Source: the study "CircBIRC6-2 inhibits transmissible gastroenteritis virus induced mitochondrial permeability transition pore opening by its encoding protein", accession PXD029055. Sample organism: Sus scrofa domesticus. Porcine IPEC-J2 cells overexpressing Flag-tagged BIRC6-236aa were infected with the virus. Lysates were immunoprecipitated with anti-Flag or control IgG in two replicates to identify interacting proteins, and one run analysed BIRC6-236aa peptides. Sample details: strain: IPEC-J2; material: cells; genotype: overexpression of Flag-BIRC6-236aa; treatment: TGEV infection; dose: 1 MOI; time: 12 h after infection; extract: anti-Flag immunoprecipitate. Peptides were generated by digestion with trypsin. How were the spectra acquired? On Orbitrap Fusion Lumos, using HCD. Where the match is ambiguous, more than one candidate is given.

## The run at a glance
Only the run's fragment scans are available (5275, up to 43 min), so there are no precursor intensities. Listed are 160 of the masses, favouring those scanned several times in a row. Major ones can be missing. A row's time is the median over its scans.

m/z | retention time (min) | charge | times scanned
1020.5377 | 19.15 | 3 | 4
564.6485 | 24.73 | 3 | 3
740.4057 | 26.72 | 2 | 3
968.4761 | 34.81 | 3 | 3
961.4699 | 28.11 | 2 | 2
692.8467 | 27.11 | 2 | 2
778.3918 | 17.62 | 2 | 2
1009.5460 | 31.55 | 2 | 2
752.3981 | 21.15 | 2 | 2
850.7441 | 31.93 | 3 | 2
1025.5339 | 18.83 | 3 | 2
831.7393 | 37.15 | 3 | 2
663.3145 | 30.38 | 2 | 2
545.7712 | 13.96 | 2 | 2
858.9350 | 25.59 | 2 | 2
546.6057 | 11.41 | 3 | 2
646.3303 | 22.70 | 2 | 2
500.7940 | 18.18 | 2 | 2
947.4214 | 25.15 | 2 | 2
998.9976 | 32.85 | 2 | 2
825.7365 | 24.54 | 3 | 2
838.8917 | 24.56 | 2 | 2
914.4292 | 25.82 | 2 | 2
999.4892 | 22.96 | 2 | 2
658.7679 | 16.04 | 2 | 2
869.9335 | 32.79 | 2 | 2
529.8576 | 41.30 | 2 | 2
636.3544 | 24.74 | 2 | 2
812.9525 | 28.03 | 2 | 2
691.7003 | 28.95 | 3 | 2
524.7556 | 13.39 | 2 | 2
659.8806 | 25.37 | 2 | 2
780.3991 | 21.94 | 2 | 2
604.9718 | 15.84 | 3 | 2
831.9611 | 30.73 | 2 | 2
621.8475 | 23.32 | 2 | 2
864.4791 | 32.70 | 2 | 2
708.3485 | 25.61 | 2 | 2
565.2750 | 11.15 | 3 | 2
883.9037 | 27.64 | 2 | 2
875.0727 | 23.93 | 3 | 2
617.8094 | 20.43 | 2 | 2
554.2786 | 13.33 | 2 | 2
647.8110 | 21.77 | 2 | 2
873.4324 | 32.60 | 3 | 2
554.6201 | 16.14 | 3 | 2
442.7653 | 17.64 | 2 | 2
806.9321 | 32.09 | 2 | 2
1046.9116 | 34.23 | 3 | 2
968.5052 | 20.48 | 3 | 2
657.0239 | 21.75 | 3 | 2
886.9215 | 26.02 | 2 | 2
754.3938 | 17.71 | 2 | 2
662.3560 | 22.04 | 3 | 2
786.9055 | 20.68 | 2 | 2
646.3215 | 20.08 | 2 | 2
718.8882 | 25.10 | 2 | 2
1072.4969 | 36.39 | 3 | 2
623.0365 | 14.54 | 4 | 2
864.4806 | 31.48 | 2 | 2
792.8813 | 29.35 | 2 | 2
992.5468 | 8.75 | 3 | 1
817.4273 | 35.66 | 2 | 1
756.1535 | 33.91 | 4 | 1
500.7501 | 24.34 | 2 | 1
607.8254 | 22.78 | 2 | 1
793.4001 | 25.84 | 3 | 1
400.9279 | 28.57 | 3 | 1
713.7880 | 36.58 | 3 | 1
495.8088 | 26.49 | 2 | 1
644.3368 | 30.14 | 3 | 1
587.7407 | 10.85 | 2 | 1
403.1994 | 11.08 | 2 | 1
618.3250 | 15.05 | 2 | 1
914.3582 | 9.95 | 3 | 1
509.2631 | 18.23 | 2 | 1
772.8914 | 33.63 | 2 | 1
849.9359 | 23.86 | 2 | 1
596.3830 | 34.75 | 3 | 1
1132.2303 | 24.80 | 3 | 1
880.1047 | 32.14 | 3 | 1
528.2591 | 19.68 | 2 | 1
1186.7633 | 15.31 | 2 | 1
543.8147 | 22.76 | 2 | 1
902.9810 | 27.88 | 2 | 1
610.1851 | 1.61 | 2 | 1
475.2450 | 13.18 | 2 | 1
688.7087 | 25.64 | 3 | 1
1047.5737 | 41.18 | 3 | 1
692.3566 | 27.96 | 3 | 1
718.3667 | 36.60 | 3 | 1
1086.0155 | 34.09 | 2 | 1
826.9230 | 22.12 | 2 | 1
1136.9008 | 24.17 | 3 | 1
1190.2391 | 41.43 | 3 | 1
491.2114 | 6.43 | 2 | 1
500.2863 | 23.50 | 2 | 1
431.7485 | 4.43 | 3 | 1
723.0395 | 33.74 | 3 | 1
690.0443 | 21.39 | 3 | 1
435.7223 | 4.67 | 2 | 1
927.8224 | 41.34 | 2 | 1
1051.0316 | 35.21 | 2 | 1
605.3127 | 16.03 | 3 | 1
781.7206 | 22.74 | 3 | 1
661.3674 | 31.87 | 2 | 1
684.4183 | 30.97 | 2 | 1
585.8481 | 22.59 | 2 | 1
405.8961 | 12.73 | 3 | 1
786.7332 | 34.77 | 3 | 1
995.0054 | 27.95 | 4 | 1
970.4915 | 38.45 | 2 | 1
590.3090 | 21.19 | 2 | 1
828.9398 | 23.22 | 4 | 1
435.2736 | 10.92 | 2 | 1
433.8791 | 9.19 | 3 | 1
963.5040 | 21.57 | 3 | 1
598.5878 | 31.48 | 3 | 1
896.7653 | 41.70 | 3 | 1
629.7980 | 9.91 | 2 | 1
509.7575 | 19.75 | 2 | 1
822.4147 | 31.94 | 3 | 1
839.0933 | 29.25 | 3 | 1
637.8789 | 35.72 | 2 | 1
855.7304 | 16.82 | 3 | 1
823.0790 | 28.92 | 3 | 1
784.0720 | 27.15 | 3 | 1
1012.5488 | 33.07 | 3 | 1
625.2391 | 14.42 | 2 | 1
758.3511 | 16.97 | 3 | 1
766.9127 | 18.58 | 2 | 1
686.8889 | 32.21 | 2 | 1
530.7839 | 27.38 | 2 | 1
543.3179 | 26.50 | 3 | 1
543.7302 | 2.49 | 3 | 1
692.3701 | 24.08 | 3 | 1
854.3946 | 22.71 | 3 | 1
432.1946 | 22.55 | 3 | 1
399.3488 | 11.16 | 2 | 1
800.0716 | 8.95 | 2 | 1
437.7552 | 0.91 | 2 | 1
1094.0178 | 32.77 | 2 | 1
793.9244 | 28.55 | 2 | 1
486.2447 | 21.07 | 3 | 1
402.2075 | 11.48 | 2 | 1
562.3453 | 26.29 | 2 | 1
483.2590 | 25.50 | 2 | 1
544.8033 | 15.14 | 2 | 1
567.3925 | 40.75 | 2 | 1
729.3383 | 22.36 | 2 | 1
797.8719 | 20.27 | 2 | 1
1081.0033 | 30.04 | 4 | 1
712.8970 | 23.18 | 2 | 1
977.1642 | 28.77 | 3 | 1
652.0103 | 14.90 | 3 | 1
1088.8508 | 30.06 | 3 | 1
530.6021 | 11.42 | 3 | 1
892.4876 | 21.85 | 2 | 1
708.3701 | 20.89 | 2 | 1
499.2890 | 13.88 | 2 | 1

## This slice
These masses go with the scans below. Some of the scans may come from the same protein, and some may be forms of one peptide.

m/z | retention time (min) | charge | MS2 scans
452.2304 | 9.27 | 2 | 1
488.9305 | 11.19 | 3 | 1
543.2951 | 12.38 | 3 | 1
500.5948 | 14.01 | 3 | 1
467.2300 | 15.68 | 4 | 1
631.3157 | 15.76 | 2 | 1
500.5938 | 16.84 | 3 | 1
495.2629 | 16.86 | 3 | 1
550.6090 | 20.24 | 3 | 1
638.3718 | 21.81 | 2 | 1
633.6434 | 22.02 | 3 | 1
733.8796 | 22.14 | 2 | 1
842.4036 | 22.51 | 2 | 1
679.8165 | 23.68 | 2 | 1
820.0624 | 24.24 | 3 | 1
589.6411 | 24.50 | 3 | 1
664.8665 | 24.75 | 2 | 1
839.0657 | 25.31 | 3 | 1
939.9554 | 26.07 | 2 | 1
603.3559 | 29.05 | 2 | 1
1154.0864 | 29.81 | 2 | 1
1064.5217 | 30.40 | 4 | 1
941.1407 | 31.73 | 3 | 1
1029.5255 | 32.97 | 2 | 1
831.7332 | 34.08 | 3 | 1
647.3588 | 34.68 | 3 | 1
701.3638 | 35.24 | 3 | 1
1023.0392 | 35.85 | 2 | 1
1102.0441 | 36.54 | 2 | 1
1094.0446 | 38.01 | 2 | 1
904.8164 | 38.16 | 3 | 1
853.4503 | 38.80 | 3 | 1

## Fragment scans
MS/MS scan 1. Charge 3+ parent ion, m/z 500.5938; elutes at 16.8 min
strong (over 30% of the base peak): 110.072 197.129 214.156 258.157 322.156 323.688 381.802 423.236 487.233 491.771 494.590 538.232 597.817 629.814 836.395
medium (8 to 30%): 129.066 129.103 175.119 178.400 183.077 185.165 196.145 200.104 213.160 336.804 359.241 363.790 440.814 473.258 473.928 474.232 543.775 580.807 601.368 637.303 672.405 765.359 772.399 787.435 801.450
Identified fragments:
- y11++, 629.814
- a2+, 214.156
- precursor-H2O+++, 494.590
- y2+, 322.156
- b6-H2O++, 323.688
- y7+, 836.395
- y2-CH4SO+, 258.157
- y11-CH4SO++, 597.817
- b8-H2O++, 423.236
- y4+, 538.232
- immonium H, 110.072
- y8++, 487.233
- y7-CH4SO+, 772.399
- y9++, 543.775
- y5+, 637.303
- y6+, 765.359
- y1+, 175.119
- b9-NH3++, 473.258
- y4-CH4SO+, 474.232
- b11-H2O++, 580.807
- int AQ, 200.104
Leading candidate: QIATLHAQVTDM[Oxidation]R
Chance of being right: 0.99
Lower-ranked matches: -

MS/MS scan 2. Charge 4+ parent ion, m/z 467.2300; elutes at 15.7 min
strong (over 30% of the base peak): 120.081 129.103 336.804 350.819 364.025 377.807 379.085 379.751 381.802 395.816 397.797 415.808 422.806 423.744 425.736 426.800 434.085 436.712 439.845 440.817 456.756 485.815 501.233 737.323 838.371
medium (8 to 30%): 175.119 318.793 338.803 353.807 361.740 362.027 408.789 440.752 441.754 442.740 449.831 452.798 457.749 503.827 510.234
Identified fragments:
- y7-H2O++, 436.712
- y8-H2O++, 501.233
- immonium F, 120.081
- y8++, 510.234
- y1+, 175.119
Leading candidate: NSFKEQLEEEEEAKR
Chance of being right: 0.60
Lower-ranked matches: -

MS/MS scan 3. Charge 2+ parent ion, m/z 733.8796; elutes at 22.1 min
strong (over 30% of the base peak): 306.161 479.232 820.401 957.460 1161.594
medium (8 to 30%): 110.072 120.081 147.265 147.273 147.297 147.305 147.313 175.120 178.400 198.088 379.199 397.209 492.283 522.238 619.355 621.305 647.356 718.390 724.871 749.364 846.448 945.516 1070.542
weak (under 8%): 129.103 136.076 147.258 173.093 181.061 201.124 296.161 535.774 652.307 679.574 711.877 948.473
Identified fragments:
- y2+, 306.161
- y8+, 957.460
- y7+, 820.401
- b11+, 1161.594
- y8++, 479.232
- b4-H2O+, 379.199
- b6+, 647.356
- y6+, 749.364
- b4+, 397.209
- y1+, 175.120
- immonium H, 110.072
- y9+, 1070.542
- b7+, 718.390
- y5+, 621.305
- b8+, 846.448
- b5-H2O+, 492.283
- b9+, 945.516
- precursor-H2O++, 724.871
- a6+, 619.355
- y4+, 522.238
- y9++, 535.774
- b3+, 296.161
- int VT, 201.124
- int AT, 173.093
Leading candidate: [Gln->pyro-Glu]-QIATLHAQVTDMR
Chance of being right: 0.99
Lower-ranked matches: -

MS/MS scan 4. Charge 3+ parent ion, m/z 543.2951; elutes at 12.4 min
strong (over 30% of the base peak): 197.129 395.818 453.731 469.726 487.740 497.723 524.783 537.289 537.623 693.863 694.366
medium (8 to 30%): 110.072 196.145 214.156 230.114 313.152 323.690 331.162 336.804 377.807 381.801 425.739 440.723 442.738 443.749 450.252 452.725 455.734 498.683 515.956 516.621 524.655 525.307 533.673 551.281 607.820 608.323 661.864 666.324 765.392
Against scan 1, the neutral mass is about 128.10 Da heavier. Shifted by that mass, divided by the ion's charge: scan 1's y2+ to 450.252 (y3+ here), y4+ to 666.324 (y5+ here), y5+ to 765.392 (y6+ here), y8++ to 551.281 (y9++ here), y9++ to 607.820 (y10++ here).
Identified fragments:
- precursor-NH3+++, 537.623
- precursor-H2O+++, 537.289
- y12++ iso1, 694.366
- y12++, 693.863
- y9++, 551.281
- y5+, 666.324
- a2+, 214.156
- y3+, 450.252
- y12-CH4SO++, 661.864
- y10++, 607.820
- immonium H, 110.072
- y6+, 765.392
- b6-H2O++, 323.690
Leading candidate: QIATLHAQVTDM[Oxidation]RK
Chance of being right: 0.90
Lower-ranked matches: -

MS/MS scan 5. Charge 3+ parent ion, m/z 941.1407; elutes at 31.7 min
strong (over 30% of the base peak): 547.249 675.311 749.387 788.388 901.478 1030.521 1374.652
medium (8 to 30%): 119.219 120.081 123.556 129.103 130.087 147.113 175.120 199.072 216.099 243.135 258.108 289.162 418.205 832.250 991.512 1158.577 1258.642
Identified fragments:
- y6+, 788.388
- y7+, 901.478
- y8+, 1030.521
- y11+, 1374.652
- y4+, 547.249
- y5+, 675.311
- b7+, 749.387
- b9+, 991.512
- y1+, 175.120
- y3+, 418.205
- immonium F, 120.081
- y9+, 1158.577
- int LE, 243.135
- int SQ, 216.099
- y2+, 289.162
- int QE, 258.108
Leading candidate: LSKDFSALESQLQDTQELLQEENR
Chance of being right: 0.99
Lower-ranked matches: -

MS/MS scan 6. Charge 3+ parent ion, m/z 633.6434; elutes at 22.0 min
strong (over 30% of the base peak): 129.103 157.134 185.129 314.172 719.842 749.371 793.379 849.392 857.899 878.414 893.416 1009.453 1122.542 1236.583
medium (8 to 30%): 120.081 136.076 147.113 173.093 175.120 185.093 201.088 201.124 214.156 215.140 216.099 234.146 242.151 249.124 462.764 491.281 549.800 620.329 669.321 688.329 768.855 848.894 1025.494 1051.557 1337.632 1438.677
Identified fragments:
- b2+, 185.129
- a2+, 157.134
- y8+, 1009.453
- y15++, 893.416
- y14++, 857.899
- y7+, 878.414
- y12++, 719.842
- y14-NH3++, 849.392
- y13++, 793.379
- y1-H2O+, 129.103
- y9+, 1122.542
- y10+, 1236.583
- b3+, 314.172
- y6+, 749.371
- y1+, 147.113
- y11++, 669.321
- int TN, 216.099
- y14-H2O++, 848.894
- int FT, 249.124
- immonium F, 120.081
- y11+, 1337.632
- y4+, 491.281
- int AE, 201.088
- y2+, 234.146
- y12+, 1438.677
- y5+, 620.329
- int AE-CO, 173.093
Leading candidate: IAEFTTNLMEEEEKSK
Chance of being right: 0.99
Lower-ranked matches: -

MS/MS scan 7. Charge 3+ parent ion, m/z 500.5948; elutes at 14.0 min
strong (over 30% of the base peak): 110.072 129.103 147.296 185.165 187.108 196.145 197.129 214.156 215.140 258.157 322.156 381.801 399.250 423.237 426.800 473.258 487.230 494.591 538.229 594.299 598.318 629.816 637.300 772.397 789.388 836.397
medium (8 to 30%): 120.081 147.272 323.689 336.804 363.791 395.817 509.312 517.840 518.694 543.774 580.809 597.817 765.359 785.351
Same precursor as scan 1, but 3 min earlier. Recurring here: that scan's y2+, y4+, y5+, y6+, y7+, y8++, y9++ and y11++.
Identified fragments:
- y11++, 629.816
- int TL-H2O, 197.129
- y2+, 322.156
- precursor-H2O+++, 494.591
- y7+, 836.397
- a2+, 214.156
- b8-H2O++, 423.237
- y2-CH4SO+, 258.157
- y4+, 538.229
- y8++, 487.230
- y10++, 594.299
- immonium H, 110.072
- y5+, 637.300
- y7-CH4SO+, 772.397
- y11-CH4SO++ iso1, 598.318
- int TL, 215.140
- y11-CH4SO++, 597.817
- b6-H2O++, 323.689
- y6+, 765.359
- b11-H2O++, 580.809
- b5-H2O+, 509.312
- y9++, 543.774
Leading candidate: QIATLHAQVTDM[Oxidation]R
Chance of being right: 0.99
Lower-ranked matches: -

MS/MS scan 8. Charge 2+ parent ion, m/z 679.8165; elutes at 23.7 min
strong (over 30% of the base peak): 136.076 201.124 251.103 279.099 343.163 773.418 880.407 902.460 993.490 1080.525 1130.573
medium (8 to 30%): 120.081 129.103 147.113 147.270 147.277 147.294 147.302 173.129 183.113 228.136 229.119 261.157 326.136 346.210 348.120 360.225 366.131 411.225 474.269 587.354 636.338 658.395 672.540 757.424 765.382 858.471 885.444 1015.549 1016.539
Identified fragments:
- a2+, 251.103
- y9+, 1080.525
- y7+, 880.407
- int EVN, 343.163
- int SL, 201.124
- b2+, 279.099
- y8+, 993.490
- immonium Y, 136.076
- int SL-CO, 173.129
- b3-H2O+, 348.120
- y1-H2O+, 129.103
- int SL-H2O, 183.113
- y1+, 147.113
- b3+, 366.131
- y6+, 765.382
- immonium F, 120.081
- y2+, 261.157
- y5+, 636.338
- y3+, 360.225
- int LD, 229.119
Leading candidate: DYSLDEFEVNK
Chance of being right: 0.99
Lower-ranked matches: -

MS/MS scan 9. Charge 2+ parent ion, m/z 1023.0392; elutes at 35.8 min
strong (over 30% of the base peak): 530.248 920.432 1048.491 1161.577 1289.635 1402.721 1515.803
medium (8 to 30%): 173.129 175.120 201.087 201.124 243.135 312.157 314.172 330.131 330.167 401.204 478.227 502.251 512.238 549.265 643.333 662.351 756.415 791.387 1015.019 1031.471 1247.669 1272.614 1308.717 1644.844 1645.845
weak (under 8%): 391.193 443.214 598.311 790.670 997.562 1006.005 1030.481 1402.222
Identified fragments:
- y10+, 1161.577
- y12+, 1402.721
- y11+, 1289.635
- y9+, 1048.491
- b5+, 530.248
- y13+, 1515.803
- y8+, 920.432
- y11-NH3+, 1272.614
- b5-H2O+, 512.238
- b6+, 643.333
- b2+, 201.124
- b3+, 330.167
- y5+, 549.265
- y4+, 478.227
- int EAE, 330.131
- y1+, 175.120
- a2+, 173.129
- y6+, 662.351
- b4+, 401.204
- y14+ iso1, 1645.845
- int EA, 201.087
- y7+, 791.387
- int LEA, 314.172
- b7+, 756.415
- y14+, 1644.844
- b3-H2O+, 312.157
- int LE, 243.135
- y9-NH3+, 1031.471
- a5+, 502.251
- int LEAE, 443.214
- y9-H2O+, 1030.481
- b9+, 997.562
- y3+, 391.193
Leading candidate: SLEAEILQLQEELASSER
Chance of being right: 0.90
Lower-ranked matches: -

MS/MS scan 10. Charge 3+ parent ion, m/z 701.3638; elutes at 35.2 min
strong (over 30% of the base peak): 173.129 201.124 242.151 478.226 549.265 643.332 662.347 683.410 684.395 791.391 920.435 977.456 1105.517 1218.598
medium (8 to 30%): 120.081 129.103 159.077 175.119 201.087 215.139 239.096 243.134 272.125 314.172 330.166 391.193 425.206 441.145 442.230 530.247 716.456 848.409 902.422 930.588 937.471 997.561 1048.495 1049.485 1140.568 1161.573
Relative to scan 9, this peptide measures about 57.01 Da heavier. The peaks in common include scan 9's b6+, b9+, y1+, y3+, y4+, y5+, y6+ and y7+. Shifted by that mass: that scan's y8+ to 977.456, y9+ to 1105.517, y10+ to 1218.598.
Identified fragments:
- y5+, 549.265
- a2+, 173.129
- y8+, 977.456
- y4+, 478.226
- y7+, 791.391
- y6+, 662.347
- b2+, 201.124
- int LQ, 242.151
- b6+, 643.332
- y10+, 1218.598
- y9+, 1105.517
- y1+, 175.119
- int AS, 159.077
- int LE, 243.134
- b3+, 330.166
- b5+, 530.247
- y3+, 391.193
- int EA, 201.087
- int LEA, 314.172
- b9+, 997.561
- int LE-CO, 215.139
Leading candidate: SLEAEILQLQE[Carbamidomethyl]ELASSER
Chance of being right: 0.50
Lower-ranked matches: SLEAEILQLQEE[Carbamidomethyl]LASSER (0.20)

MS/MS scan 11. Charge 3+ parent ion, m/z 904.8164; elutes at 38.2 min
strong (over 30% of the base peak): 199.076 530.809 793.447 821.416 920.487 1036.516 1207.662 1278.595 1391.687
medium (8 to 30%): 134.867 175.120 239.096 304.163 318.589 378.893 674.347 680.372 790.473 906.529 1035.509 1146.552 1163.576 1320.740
Identified fragments:
- y10+, 1278.595
- y6+, 821.416
- b12+, 1207.662
- y7+, 920.487
- y11+, 1391.687
- y8+ iso1, 1036.516
- b8+, 793.447
- y9+, 1163.576
- y8+, 1035.509
- b9+, 906.529
- y5+, 674.347
- y9-NH3+, 1146.552
- b13+, 1320.740
- y2+, 304.163
- b7+, 680.372
- y1+, 175.120
Leading candidate: VPVTPGELLTAEIIDQDVFEQLER as its M+1 isotope
Chance of being right: 0.99
Lower-ranked matches: -

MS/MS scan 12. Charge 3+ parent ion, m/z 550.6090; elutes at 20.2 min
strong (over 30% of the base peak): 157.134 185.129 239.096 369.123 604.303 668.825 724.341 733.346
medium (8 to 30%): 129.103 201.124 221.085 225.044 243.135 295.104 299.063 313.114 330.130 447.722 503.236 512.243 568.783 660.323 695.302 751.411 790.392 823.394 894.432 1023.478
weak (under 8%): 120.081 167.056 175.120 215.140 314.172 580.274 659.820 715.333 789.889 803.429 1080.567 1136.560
Identified fragments:
- y12++, 733.346
- a2+, 157.134
- b2+, 185.129
- y12-H2O++, 724.341
- y10++, 604.303
- y11++, 668.825
- y7+, 894.432
- y9++, 568.783
- y8+, 1023.478
- y5+, 695.302
- y6+, 823.394
- int EEA, 330.130
- y7++, 447.722
- int LE, 243.135
- y11-H2O++ iso1, 660.323
- y8++, 512.243
- y13++ iso1, 790.392
- y8-H2O++, 503.236
- y11-H2O++, 659.820
- immonium F, 120.081
- y4+, 580.274
- y1+, 175.120
- y9+, 1136.560
- y13++, 789.889
- b3+, 314.172
- int LE-CO, 215.140
Leading candidate: ALEEALEAKDEFER
Chance of being right: 0.99
Lower-ranked matches: -

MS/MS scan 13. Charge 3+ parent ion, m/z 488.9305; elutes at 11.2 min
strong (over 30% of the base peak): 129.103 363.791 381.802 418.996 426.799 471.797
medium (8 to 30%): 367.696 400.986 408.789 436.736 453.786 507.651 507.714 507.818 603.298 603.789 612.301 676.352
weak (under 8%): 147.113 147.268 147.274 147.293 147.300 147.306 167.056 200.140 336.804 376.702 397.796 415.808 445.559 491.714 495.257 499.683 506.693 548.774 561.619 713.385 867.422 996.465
Identified fragments:
- y1-H2O+, 129.103
- y10-NH3++, 603.789
- y10-H2O++, 603.298
- y6-H2O++, 367.696
- y11++, 676.352
- y10++, 612.301
- y4+, 495.257
- y8+, 996.465
- y6++, 376.702
- y1+, 147.113
- b6+, 713.385
- y7+, 867.422
Leading candidate: LKQVEDEKNSFK
Chance of being right: 0.90
Lower-ranked matches: -

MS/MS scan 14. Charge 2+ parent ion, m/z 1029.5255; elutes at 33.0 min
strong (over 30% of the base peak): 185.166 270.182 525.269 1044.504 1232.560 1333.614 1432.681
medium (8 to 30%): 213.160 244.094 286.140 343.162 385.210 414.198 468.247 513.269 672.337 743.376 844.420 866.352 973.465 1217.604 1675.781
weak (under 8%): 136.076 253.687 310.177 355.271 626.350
Identified fragments:
- y13+, 1333.614
- y12+, 1232.560
- y10+, 1044.504
- y14+, 1432.681
- a2+, 185.166
- b3+, 270.182
- y5+, 525.269
- y6+, 672.337
- y16+, 1675.781
- y8+, 844.420
- b2+, 213.160
- int DQ, 244.094
- y9+, 973.465
- y4+, 468.247
- int GLDQ, 414.198
- int GLD, 286.140
- int VGLD, 385.210
- y7+, 743.376
- int DQV, 343.162
- b6+, 626.350
- y2+, 310.177
- immonium Y, 136.076
Leading candidate: IVGLDQVTGMAETAFGSAYK
Chance of being right: 0.99
Lower-ranked matches: -

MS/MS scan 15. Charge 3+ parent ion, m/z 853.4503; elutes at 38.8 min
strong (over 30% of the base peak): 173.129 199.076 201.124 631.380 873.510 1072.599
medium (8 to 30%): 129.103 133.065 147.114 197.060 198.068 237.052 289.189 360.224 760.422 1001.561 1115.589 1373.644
Identified fragments:
- a2+, 173.129
- y11+, 1072.599
- y9+, 873.510
- y7+, 631.380
- b2+, 201.124
- y8+, 760.422
- y10+, 1001.561
- b12+, 1373.644
- y1+, 147.114
- y1-H2O+, 129.103
- y4+, 360.224
- y3+, 289.189
Leading candidate: SLESDLEDLKDQIAQLEASLAAAK
Chance of being right: 0.90
Lower-ranked matches: -

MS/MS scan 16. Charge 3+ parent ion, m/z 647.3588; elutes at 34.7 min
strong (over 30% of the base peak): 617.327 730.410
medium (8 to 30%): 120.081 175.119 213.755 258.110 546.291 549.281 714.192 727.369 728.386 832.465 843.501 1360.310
Identified fragments:
- y6+, 730.410
- y5+, 617.327
- y4+, 546.291
- y1+, 175.119
- y7+, 843.501
- b7+, 727.369
- int QE, 258.110
Leading candidate: LAQQSQALQELIAELER
Chance of being right: 0.90
Lower-ranked matches: -

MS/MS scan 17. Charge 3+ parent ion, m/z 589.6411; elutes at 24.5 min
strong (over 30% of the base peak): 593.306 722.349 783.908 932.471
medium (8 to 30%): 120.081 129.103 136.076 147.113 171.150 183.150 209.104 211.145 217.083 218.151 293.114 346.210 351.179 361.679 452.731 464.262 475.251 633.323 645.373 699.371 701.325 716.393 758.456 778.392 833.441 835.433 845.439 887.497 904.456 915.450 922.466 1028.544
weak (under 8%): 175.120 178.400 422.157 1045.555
Identified fragments:
- b7+, 722.349
- y8+, 932.471
- b6+, 593.306
- b5+, 464.262
- b8+, 835.433
- y6+, 716.393
- y7+, 845.439
- y4+, 475.251
- int SE, 217.083
- b9-H2O+, 904.456
- y1+, 147.113
- y6-NH3+, 699.371
- y1-H2O+, 129.103
- b4+, 351.179
- y3+, 346.210
- y2+, 218.151
- b9-H2O++, 452.731
- b2+, 209.104
- b9+, 922.466
- y8-NH3+, 915.450
- b7++, 361.679
- y9+, 1045.555
Leading candidate: HAAALEELSEQLEQAK
Chance of being right: 0.99
Lower-ranked matches: -

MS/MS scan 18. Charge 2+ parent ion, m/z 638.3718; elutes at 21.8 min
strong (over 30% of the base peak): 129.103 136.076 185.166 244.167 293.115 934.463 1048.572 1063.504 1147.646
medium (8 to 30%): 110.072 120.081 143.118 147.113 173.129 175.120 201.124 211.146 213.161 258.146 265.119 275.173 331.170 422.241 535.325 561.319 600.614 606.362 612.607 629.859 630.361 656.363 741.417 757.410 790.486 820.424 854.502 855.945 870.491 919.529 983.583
Identified fragments:
- y1-H2O+, 129.103
- y9+, 1048.572
- y10+, 1147.646
- y3+, 422.241
- immonium F, 120.081
- y1+, 147.113
- precursor-NH3++ iso1, 630.361
- y8+, 919.529
- y4+, 535.325
- precursor-NH3++, 629.859
- y5+, 606.362
- b7+, 741.417
- b8+, 854.502
- y7+, 790.486
- y2+, 275.173
- b2-NH3+, 211.146
- y2-NH3+, 258.146
Leading candidate: KVEEAIALFQK
Chance of being right: 0.99
Lower-ranked matches: -

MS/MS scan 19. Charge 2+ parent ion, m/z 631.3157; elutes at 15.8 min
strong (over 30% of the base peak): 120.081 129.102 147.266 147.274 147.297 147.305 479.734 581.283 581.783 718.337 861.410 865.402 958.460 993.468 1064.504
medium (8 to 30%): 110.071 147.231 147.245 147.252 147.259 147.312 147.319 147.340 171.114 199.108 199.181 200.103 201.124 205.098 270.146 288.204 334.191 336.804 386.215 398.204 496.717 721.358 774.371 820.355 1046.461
Identified fragments:
- y10+, 958.460
- y10++, 479.734
- y9+, 861.410
- immonium F, 120.081
- y8+, 774.371
- b2+, 205.098
- y4+, 386.215
Leading candidate: GFVPSATSEPGGR
Chance of being right: 0.90
Lower-ranked matches: -

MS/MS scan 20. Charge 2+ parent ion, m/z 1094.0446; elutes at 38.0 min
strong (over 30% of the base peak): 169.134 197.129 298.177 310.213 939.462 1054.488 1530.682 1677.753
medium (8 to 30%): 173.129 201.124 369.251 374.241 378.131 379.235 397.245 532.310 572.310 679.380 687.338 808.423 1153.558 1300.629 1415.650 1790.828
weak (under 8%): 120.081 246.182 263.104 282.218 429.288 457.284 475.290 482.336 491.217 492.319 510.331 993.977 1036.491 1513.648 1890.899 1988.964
Identified fragments:
- int PV, 197.129
- y15+, 1677.753
- int PV-CO, 169.134
- int LPV, 310.213
- y10+, 1054.488
- y14+, 1530.682
- y9+, 939.462
- b3+, 298.177
- y6+, 532.310
- y7+, 679.380
- b4+, 397.245
- y16+, 1790.828
- y13+, 1415.650
- y12+, 1300.629
- y11+, 1153.558
- y8+, 808.423
- a2+, 173.129
- int PVIFD, 572.310
- y4+, 374.241
- b4-H2O+, 379.235
- b2+, 201.124
- int PVIFDD, 687.338
- int FDD, 378.131
- a4+, 369.251
- y18++, 993.977
- y2+, 246.182
- b5+, 510.331
- y5+, 475.290
- immonium F, 120.081
- int IFDD, 491.217
- int PVIF, 457.284
- int FD, 263.104
- y14-NH3+, 1513.648
- b5-H2O+, 492.319
- a5+, 482.336
Leading candidate: SLPVIFDDFVDMEFGTGAVK
Chance of being right: 0.99
Lower-ranked matches: -

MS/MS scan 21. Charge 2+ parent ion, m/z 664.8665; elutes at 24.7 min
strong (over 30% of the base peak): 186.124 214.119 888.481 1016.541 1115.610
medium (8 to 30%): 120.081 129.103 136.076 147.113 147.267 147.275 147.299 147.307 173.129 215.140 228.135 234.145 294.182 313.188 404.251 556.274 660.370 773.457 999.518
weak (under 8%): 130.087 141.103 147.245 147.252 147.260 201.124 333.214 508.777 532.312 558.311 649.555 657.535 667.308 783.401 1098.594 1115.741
Identified fragments:
- a2+, 186.124
- y10+, 1115.610
- b2+, 214.119
- y9+, 1016.541
- y8+, 888.481
- y2+, 234.145
- y9-NH3+, 999.518
- b3+, 313.188
- y7+, 773.457
- y1+, 147.113
- y1-H2O+, 129.103
- b5+, 556.274
- y4+, 404.251
- int VQ, 228.135
- y6+, 660.370
- y5+, 532.312
- y1-NH3+, 130.087
- y9++, 508.777
- y3+, 333.214
- y10++, 558.311
Leading candidate: [Carbamidomethyl]-GVVQDLQQAVSK
Chance of being right: 0.60
Lower-ranked matches: -

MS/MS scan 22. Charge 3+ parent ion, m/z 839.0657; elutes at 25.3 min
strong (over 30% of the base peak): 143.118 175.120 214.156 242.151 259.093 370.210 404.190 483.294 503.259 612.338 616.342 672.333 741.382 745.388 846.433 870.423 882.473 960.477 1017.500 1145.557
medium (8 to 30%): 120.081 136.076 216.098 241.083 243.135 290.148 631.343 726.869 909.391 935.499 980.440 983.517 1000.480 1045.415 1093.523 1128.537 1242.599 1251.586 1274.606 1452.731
Identified fragments:
- b7+, 870.423
- y9+, 1017.500
- b3+, 370.210
- y3+, 404.190
- a1+, 143.118
- b2+, 242.151
- y4+, 503.259
- y10+, 1145.557
- b5+, 612.338
- b6+, 741.382
- a2+, 214.156
- y5+, 616.342
- y7+, 846.433
- b4+, 483.294
- int EE, 259.093
- y6+, 745.388
- y1+, 175.120
- y8+, 960.477
- y9-NH3+, 1000.480
- int EE-H2O, 241.083
- b8+, 983.517
- y10-NH3+, 1128.537
- y11+, 1274.606
- y2+, 290.148
- int LE, 243.135
- int NT, 216.098
Leading candidate: [Carbamidomethyl]-IAQLEEELEEEQGNTELVNDR
Chance of being right: 0.75
Lower-ranked matches: -

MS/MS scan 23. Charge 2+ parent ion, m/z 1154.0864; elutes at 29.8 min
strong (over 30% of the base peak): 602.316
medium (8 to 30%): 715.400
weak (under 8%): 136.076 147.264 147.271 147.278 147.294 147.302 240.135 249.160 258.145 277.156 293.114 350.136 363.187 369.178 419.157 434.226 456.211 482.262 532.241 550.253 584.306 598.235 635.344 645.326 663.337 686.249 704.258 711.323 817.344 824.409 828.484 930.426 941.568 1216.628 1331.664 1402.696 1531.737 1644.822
Identified fragments:
- y6+, 602.316
- y7+, 715.400
- b2+, 277.156
- y14+, 1531.737
- y3+, 363.187
- a2+, 249.160
- b5-H2O+, 532.241
- y13+, 1402.696
- b6-H2O+, 645.326
- y15+, 1644.822
- y4+, 434.226
- y8+, 828.484
- int PAASE, 456.211
- y6-H2O+, 584.306
- int PAA, 240.135
- int YEG, 350.136
- int YE, 293.114
- y12+, 1331.664
- b6+, 663.337
- y2-H2O+, 258.145
- b5+, 550.253
- immonium Y, 136.076
- y9+, 941.568
- a6+, 635.344
- y11+, 1216.628
Leading candidate: IYEGSILEADC[Carbamidomethyl]DILIPAASEK
Chance of being right: 0.99
Lower-ranked matches: -

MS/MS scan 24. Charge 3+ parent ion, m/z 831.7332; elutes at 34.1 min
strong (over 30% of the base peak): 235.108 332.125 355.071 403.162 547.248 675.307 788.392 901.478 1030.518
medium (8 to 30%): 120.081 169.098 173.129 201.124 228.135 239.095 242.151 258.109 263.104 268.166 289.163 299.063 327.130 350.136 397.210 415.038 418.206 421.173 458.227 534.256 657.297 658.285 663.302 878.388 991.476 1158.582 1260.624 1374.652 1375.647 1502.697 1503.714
Relative to scan 5, the neutral mass is about 328.22 Da lighter. Recurring here: scan 5's y3+, y4+, y5+, y6+, y7+, y8+, y9+ and y11+. Moved by the same mass: that scan's b7+ to 421.173 (b4+ here), b9+ to 663.302 (b6+ here).
Identified fragments:
- y6+, 788.392
- y5+, 675.307
- y7+, 901.478
- y8+, 1030.518
- y4+, 547.248
- a2+, 235.108
- b4-H2O+, 403.162
- b3-H2O+, 332.125
- y11+ iso1, 1375.647
- b2+, 263.104
- y3+, 418.206
- b3+, 350.136
- b4+, 421.173
- immonium F, 120.081
- y11+, 1374.652
- y9+, 1158.582
- y2+, 289.163
- b6+, 663.302
- int QL, 242.151
- b9+, 991.476
- y5-NH3+, 658.285
- int LESQ, 458.227
- b5+, 534.256
- int QE, 258.109
- b8+, 878.388
- y5-H2O+, 657.297
Leading candidate: DFSALESQLQDTQELLQEENR
Chance of being right: 0.99
Lower-ranked matches: -

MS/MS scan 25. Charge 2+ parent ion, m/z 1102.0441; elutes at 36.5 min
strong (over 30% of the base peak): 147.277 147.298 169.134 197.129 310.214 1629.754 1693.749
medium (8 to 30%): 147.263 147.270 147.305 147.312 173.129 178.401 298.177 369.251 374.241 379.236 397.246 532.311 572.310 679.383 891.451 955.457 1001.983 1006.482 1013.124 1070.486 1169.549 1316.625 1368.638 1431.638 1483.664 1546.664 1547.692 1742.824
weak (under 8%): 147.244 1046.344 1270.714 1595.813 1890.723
Relative to scan 20, this peptide measures about 16.00 Da heavier. Recurring here: that scan's b3+, b4+, y4+, y6+ and y7+. Moved by the same mass: scan 20's y9+ to 955.457, y10+ to 1070.486, y11+ to 1169.549, y12+ to 1316.625, y15+ to 1693.749.
Identified fragments:
- int LPV, 310.214
- y15+, 1693.749
- y15-CH4SO+, 1629.754
- y6+, 532.311
- y10+, 1070.486
- b3+, 298.177
- b4+, 397.246
- y10-CH4SO+, 1006.482
- y16-CH4SO+, 1742.824
- y11+, 1169.549
- y4+, 374.241
- y7+, 679.383
- y9+, 955.457
- a2+, 173.129
- y12+, 1316.625
- int PVIFD, 572.310
- b4-H2O+, 379.236
- a4+, 369.251
- y18++, 1001.983
Leading candidate: SLPVIFDDFVDM[Oxidation]EFGTGAVK
Chance of being right: 0.98
Lower-ranked matches: -

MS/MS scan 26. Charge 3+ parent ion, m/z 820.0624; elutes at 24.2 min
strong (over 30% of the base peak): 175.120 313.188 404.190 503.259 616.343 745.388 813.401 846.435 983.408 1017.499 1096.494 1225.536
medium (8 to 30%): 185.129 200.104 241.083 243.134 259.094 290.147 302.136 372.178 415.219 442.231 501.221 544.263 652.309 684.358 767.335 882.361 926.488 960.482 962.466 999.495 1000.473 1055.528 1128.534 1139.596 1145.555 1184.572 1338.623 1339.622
Identified fragments:
- y9+, 1017.499
- y5+, 616.343
- y4+, 503.259
- y3+, 404.190
- y7+, 846.435
- y6+, 745.388
- b7+, 813.401
- b3+, 313.188
- y1+, 175.120
- int EE, 259.094
- y8+, 960.482
- int LE, 243.134
- b8+, 926.488
- y10+, 1145.555
- y9-NH3+, 1000.473
- int EE-H2O, 241.083
- int LEEE, 501.221
- b9+, 1055.528
- y2+, 290.147
- int AQLE, 442.231
- y9-H2O+, 999.495
- b2+, 185.129
- b10+, 1184.572
- int AQ, 200.104
- int LEE, 372.178
- y10-NH3+, 1128.534
- b6+, 684.358
Leading candidate: IAQLEEELEEEQGNTELVNDR
Chance of being right: 0.99
Lower-ranked matches: -

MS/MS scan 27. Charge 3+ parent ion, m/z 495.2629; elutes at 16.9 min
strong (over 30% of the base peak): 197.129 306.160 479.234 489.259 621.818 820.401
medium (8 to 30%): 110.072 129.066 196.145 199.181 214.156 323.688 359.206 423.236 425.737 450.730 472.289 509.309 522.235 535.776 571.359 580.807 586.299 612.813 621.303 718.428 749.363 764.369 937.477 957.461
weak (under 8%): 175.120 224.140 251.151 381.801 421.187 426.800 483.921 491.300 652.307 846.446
Against scan 1, this peptide measures about 15.99 Da lighter. The peaks in common include scan 1's y1+. Moved by the same mass: that scan's y2+ to 306.160, y4+ to 522.235, y5+ to 621.303, y6+ to 749.363, y7+ to 820.401.
Identified fragments:
- y2+, 306.160
- y7+, 820.401
- y11++, 621.818
- y8++, 479.234
- precursor-H2O+++, 489.259
- a2+, 214.156
- b6-H2O++, 323.688
- y6+, 749.363
- immonium H, 110.072
- y4+, 522.235
- b8-H2O++, 423.236
- y5+, 621.303
- y10++, 586.299
- b11-H2O++, 580.807
- y9++, 535.776
- b5-H2O+, 509.309
- y11-H2O++, 612.813
- y8+, 957.461
- b7-H2O++, 359.206
- int LH, 251.151
- y3+, 421.187
- b8-NH3+, 846.446
- y1+, 175.120
- b2-H2O+, 224.140
Leading candidate: QIATLHAQVTDMR
Chance of being right: 0.99
Lower-ranked matches: -

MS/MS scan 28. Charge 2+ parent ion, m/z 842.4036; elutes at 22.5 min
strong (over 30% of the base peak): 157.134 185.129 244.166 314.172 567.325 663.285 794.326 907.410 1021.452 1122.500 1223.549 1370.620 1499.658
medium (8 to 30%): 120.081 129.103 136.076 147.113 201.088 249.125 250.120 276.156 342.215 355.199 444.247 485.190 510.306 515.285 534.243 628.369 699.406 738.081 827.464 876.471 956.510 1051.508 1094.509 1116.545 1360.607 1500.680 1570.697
Relative to scan 6, the neutral mass is about 215.12 Da lighter. Shared peaks include that scan's b2+, b3+ and y1+. Shifted by that mass: scan 6's y6+ to 534.243 (y4+ here), y7+ to 663.285 (y5+ here), y8+ to 794.326 (y6+ here), y9+ to 907.410 (y7+ here), y10+ to 1021.452 (y8+ here).
Identified fragments:
- y10+, 1223.549
- b2+, 185.129
- y9+, 1122.500
- y11+, 1370.620
- y8+, 1021.452
- b3+, 314.172
- y6+, 794.326
- y12+, 1499.658
- a2+, 157.134
- y7+, 907.410
- y5+, 663.285
- int FT, 249.125
- int AE, 201.088
- y13+, 1570.697
- y1-H2O+, 129.103
- y4+, 534.243
- y1+, 147.113
- immonium F, 120.081
- y2+, 276.156
Leading candidate: IAEFTTNLMEEEEK
Chance of being right: 0.90
Lower-ranked matches: -

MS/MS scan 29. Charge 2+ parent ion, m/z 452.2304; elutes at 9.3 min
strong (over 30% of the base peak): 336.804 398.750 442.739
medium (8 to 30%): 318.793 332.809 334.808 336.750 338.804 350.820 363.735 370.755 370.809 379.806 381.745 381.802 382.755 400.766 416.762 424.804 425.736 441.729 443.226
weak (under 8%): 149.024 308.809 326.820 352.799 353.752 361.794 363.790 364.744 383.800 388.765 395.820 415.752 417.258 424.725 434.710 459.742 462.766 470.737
Identified fragments:
- precursor-H2O++, 443.226
- y3+, 417.258
Leading candidate: EDLENKR
Chance of being right: 0.50
Lower-ranked matches: EDELELR (0.05)

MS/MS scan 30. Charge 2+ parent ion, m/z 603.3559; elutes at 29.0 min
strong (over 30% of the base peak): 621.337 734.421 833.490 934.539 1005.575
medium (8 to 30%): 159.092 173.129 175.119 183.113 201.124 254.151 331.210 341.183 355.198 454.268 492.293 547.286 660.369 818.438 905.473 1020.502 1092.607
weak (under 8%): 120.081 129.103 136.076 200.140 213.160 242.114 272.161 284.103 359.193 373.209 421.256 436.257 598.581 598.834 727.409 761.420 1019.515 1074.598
Identified fragments:
- y6+, 734.421
- y7+, 833.490
- y5+, 621.337
- y8+, 934.539
- y9+, 1005.575
- y10+, 1092.607
- b3-H2O+, 254.151
- b2+, 201.124
- y4+, 492.293
- a2+, 173.129
- b4-H2O+, 355.198
- b2-H2O+, 183.113
- b5-H2O+, 454.268
- y1+, 175.119
- y3+, 421.256
- immonium F, 120.081
- b4+, 373.209
- b3+, 272.161
- int VI, 213.160
- y10-H2O+, 1074.598
- int SATV, 359.193
Leading candidate: LSATVIEAFVR
Chance of being right: 0.90
Lower-ranked matches: -

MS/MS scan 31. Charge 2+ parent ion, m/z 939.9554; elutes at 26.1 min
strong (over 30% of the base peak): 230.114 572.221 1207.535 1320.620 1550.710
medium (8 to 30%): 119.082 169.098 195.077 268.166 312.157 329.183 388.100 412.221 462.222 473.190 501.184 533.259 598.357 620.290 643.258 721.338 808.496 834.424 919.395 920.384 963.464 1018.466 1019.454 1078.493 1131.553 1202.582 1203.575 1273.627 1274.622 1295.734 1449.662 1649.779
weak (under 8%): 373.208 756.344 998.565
Identified fragments:
- b2+, 230.114
- y14+, 1550.710
- y11+, 1207.535
- y12+, 1320.620
- y10+, 1078.493
- y7+, 721.338
- b3+, 329.183
- y6+, 620.290
- y15+, 1649.779
- y13+, 1449.662
- y8+, 834.424
- y9+, 963.464
- y5+, 533.259
- b3-NH3+, 312.157
- y4+, 462.222
- b4-H2O+, 412.221
- int LTSA, 373.208
Leading candidate: TQVTELEDELTSAEDAK
Chance of being right: 0.99
Lower-ranked matches: -

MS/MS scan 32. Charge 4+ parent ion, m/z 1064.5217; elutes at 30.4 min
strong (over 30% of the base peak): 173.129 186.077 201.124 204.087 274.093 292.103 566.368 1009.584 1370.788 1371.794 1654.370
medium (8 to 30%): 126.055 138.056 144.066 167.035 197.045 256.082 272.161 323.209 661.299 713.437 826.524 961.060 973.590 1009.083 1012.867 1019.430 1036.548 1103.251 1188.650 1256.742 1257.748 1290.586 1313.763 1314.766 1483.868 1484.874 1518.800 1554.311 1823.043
Identified fragments: none made
Leading candidate: none found

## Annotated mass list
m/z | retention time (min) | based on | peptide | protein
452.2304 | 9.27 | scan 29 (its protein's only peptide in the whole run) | EDLENKR (uncertain) | LIM zinc-binding domain-containing protein (A0A8D0MGW5), if the peptide is right (rests on one peptide)
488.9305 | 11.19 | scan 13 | LKQVEDEKNSFK | Myosin-9 (A0A480TYA2)
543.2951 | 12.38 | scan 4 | QIATLHAQVTDM[Oxidation]RK | Myosin-9 (A0A480TYA2)
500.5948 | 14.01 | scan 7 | QIATLHAQVTDM[Oxidation]R | Myosin-9 (A0A480TYA2)
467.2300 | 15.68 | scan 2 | NSFKEQLEEEEEAKR (uncertain) | Myosin-9 (A0A480TYA2), if the peptide is right
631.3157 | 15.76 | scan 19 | GFVPSATSEPGGR | Valine--tRNA ligase (A0A4X1VD20)
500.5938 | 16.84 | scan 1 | QIATLHAQVTDM[Oxidation]R | Myosin-9 (A0A480TYA2)
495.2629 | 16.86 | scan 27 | QIATLHAQVTDMR | Myosin-9 (A0A480TYA2)
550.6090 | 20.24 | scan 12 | ALEEALEAKDEFER | a variant or close relative of Myosin-9 (A0A480TYA2)
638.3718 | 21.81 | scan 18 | KVEEAIALFQK | Valine--tRNA ligase (A0A4X1VD20)
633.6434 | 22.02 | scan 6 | IAEFTTNLMEEEEKSK | Myosin-9 (A0A480TYA2)
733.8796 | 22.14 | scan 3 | [Gln->pyro-Glu]-QIATLHAQVTDMR | Myosin-9 (A0A480TYA2)
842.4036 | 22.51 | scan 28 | IAEFTTNLMEEEEK | Myosin-9 (A0A480TYA2)
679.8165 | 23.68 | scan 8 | DYSLDEFEVNK | MYOF
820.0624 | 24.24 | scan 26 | IAQLEEELEEEQGNTELVNDR | Myosin-9 (A0A480TYA2)
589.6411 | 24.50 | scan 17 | HAAALEELSEQLEQAK | a variant or close relative of Myosin-9 (A0A480TYA2)
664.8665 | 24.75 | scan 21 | [Carbamidomethyl]-GVVQDLQQAVSK (uncertain) | Elongation factor 1-delta (A0A8D0PIV5), if the peptide is right
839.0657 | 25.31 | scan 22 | [Carbamidomethyl]-IAQLEEELEEEQGNTELVNDR (uncertain) | Myosin-9 (A0A480TYA2), if the peptide is right
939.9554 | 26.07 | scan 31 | TQVTELEDELTSAEDAK | a variant or close relative of Myosin-9 (A0A480TYA2)
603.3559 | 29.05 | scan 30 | LSATVIEAFVR | Valine--tRNA ligase (A0A4X1VD20)
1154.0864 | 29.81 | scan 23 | IYEGSILEADC[Carbamidomethyl]DILIPAASEK | GLUD1
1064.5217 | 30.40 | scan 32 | unassigned | -
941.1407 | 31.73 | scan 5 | LSKDFSALESQLQDTQELLQEENR | Myosin-9 (A0A480TYA2)
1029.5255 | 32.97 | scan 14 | IVGLDQVTGMAETAFGSAYK | a variant or close relative of Myosin-9 (A0A480TYA2)
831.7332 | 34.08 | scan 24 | DFSALESQLQDTQELLQEENR | Myosin-9 (A0A480TYA2)
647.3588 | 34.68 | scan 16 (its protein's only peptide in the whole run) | LAQQSQALQELIAELER | E3 ubiquitin-protein ligase TRIM21 (A0A8D0V7X5) (rests on one peptide)
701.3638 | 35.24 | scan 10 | SLEAEILQLQE[Carbamidomethyl]ELASSER (uncertain) | a variant or close relative of Myosin-9 (A0A480TYA2), if the peptide is right
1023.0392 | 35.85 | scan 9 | SLEAEILQLQEELASSER | a variant or close relative of Myosin-9 (A0A480TYA2)
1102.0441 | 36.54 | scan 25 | SLPVIFDDFVDM[Oxidation]EFGTGAVK | Valine--tRNA ligase (A0A4X1VD20)
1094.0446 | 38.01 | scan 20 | SLPVIFDDFVDMEFGTGAVK | Valine--tRNA ligase (A0A4X1VD20)
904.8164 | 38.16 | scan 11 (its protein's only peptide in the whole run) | VPVTPGELLTAEIIDQDVFEQLER as its M+1 isotope | Epiplakin (A0A8D0NKH7) (rests on one peptide)
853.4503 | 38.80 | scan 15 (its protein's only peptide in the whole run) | SLESDLEDLKDQIAQLEASLAAAK | LMNB1 (rests on one peptide)

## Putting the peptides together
- Scans 1, 3, 4, 5, 6, 7, 9, 12, 13, 14, 17, 24, 26, 27, 28 and 31: 13 peptides of Myosin-9 (A0A480TYA2) or of its close relatives. Scans 2, 10 and 22 may belong here too.
- Scans 18, 19, 20, 25 and 30: 4 peptides of Valine--tRNA ligase (A0A4X1VD20). These scans cover residues 452-462, 573-592, 968-980 and 1281-1291 of its 1293 residues.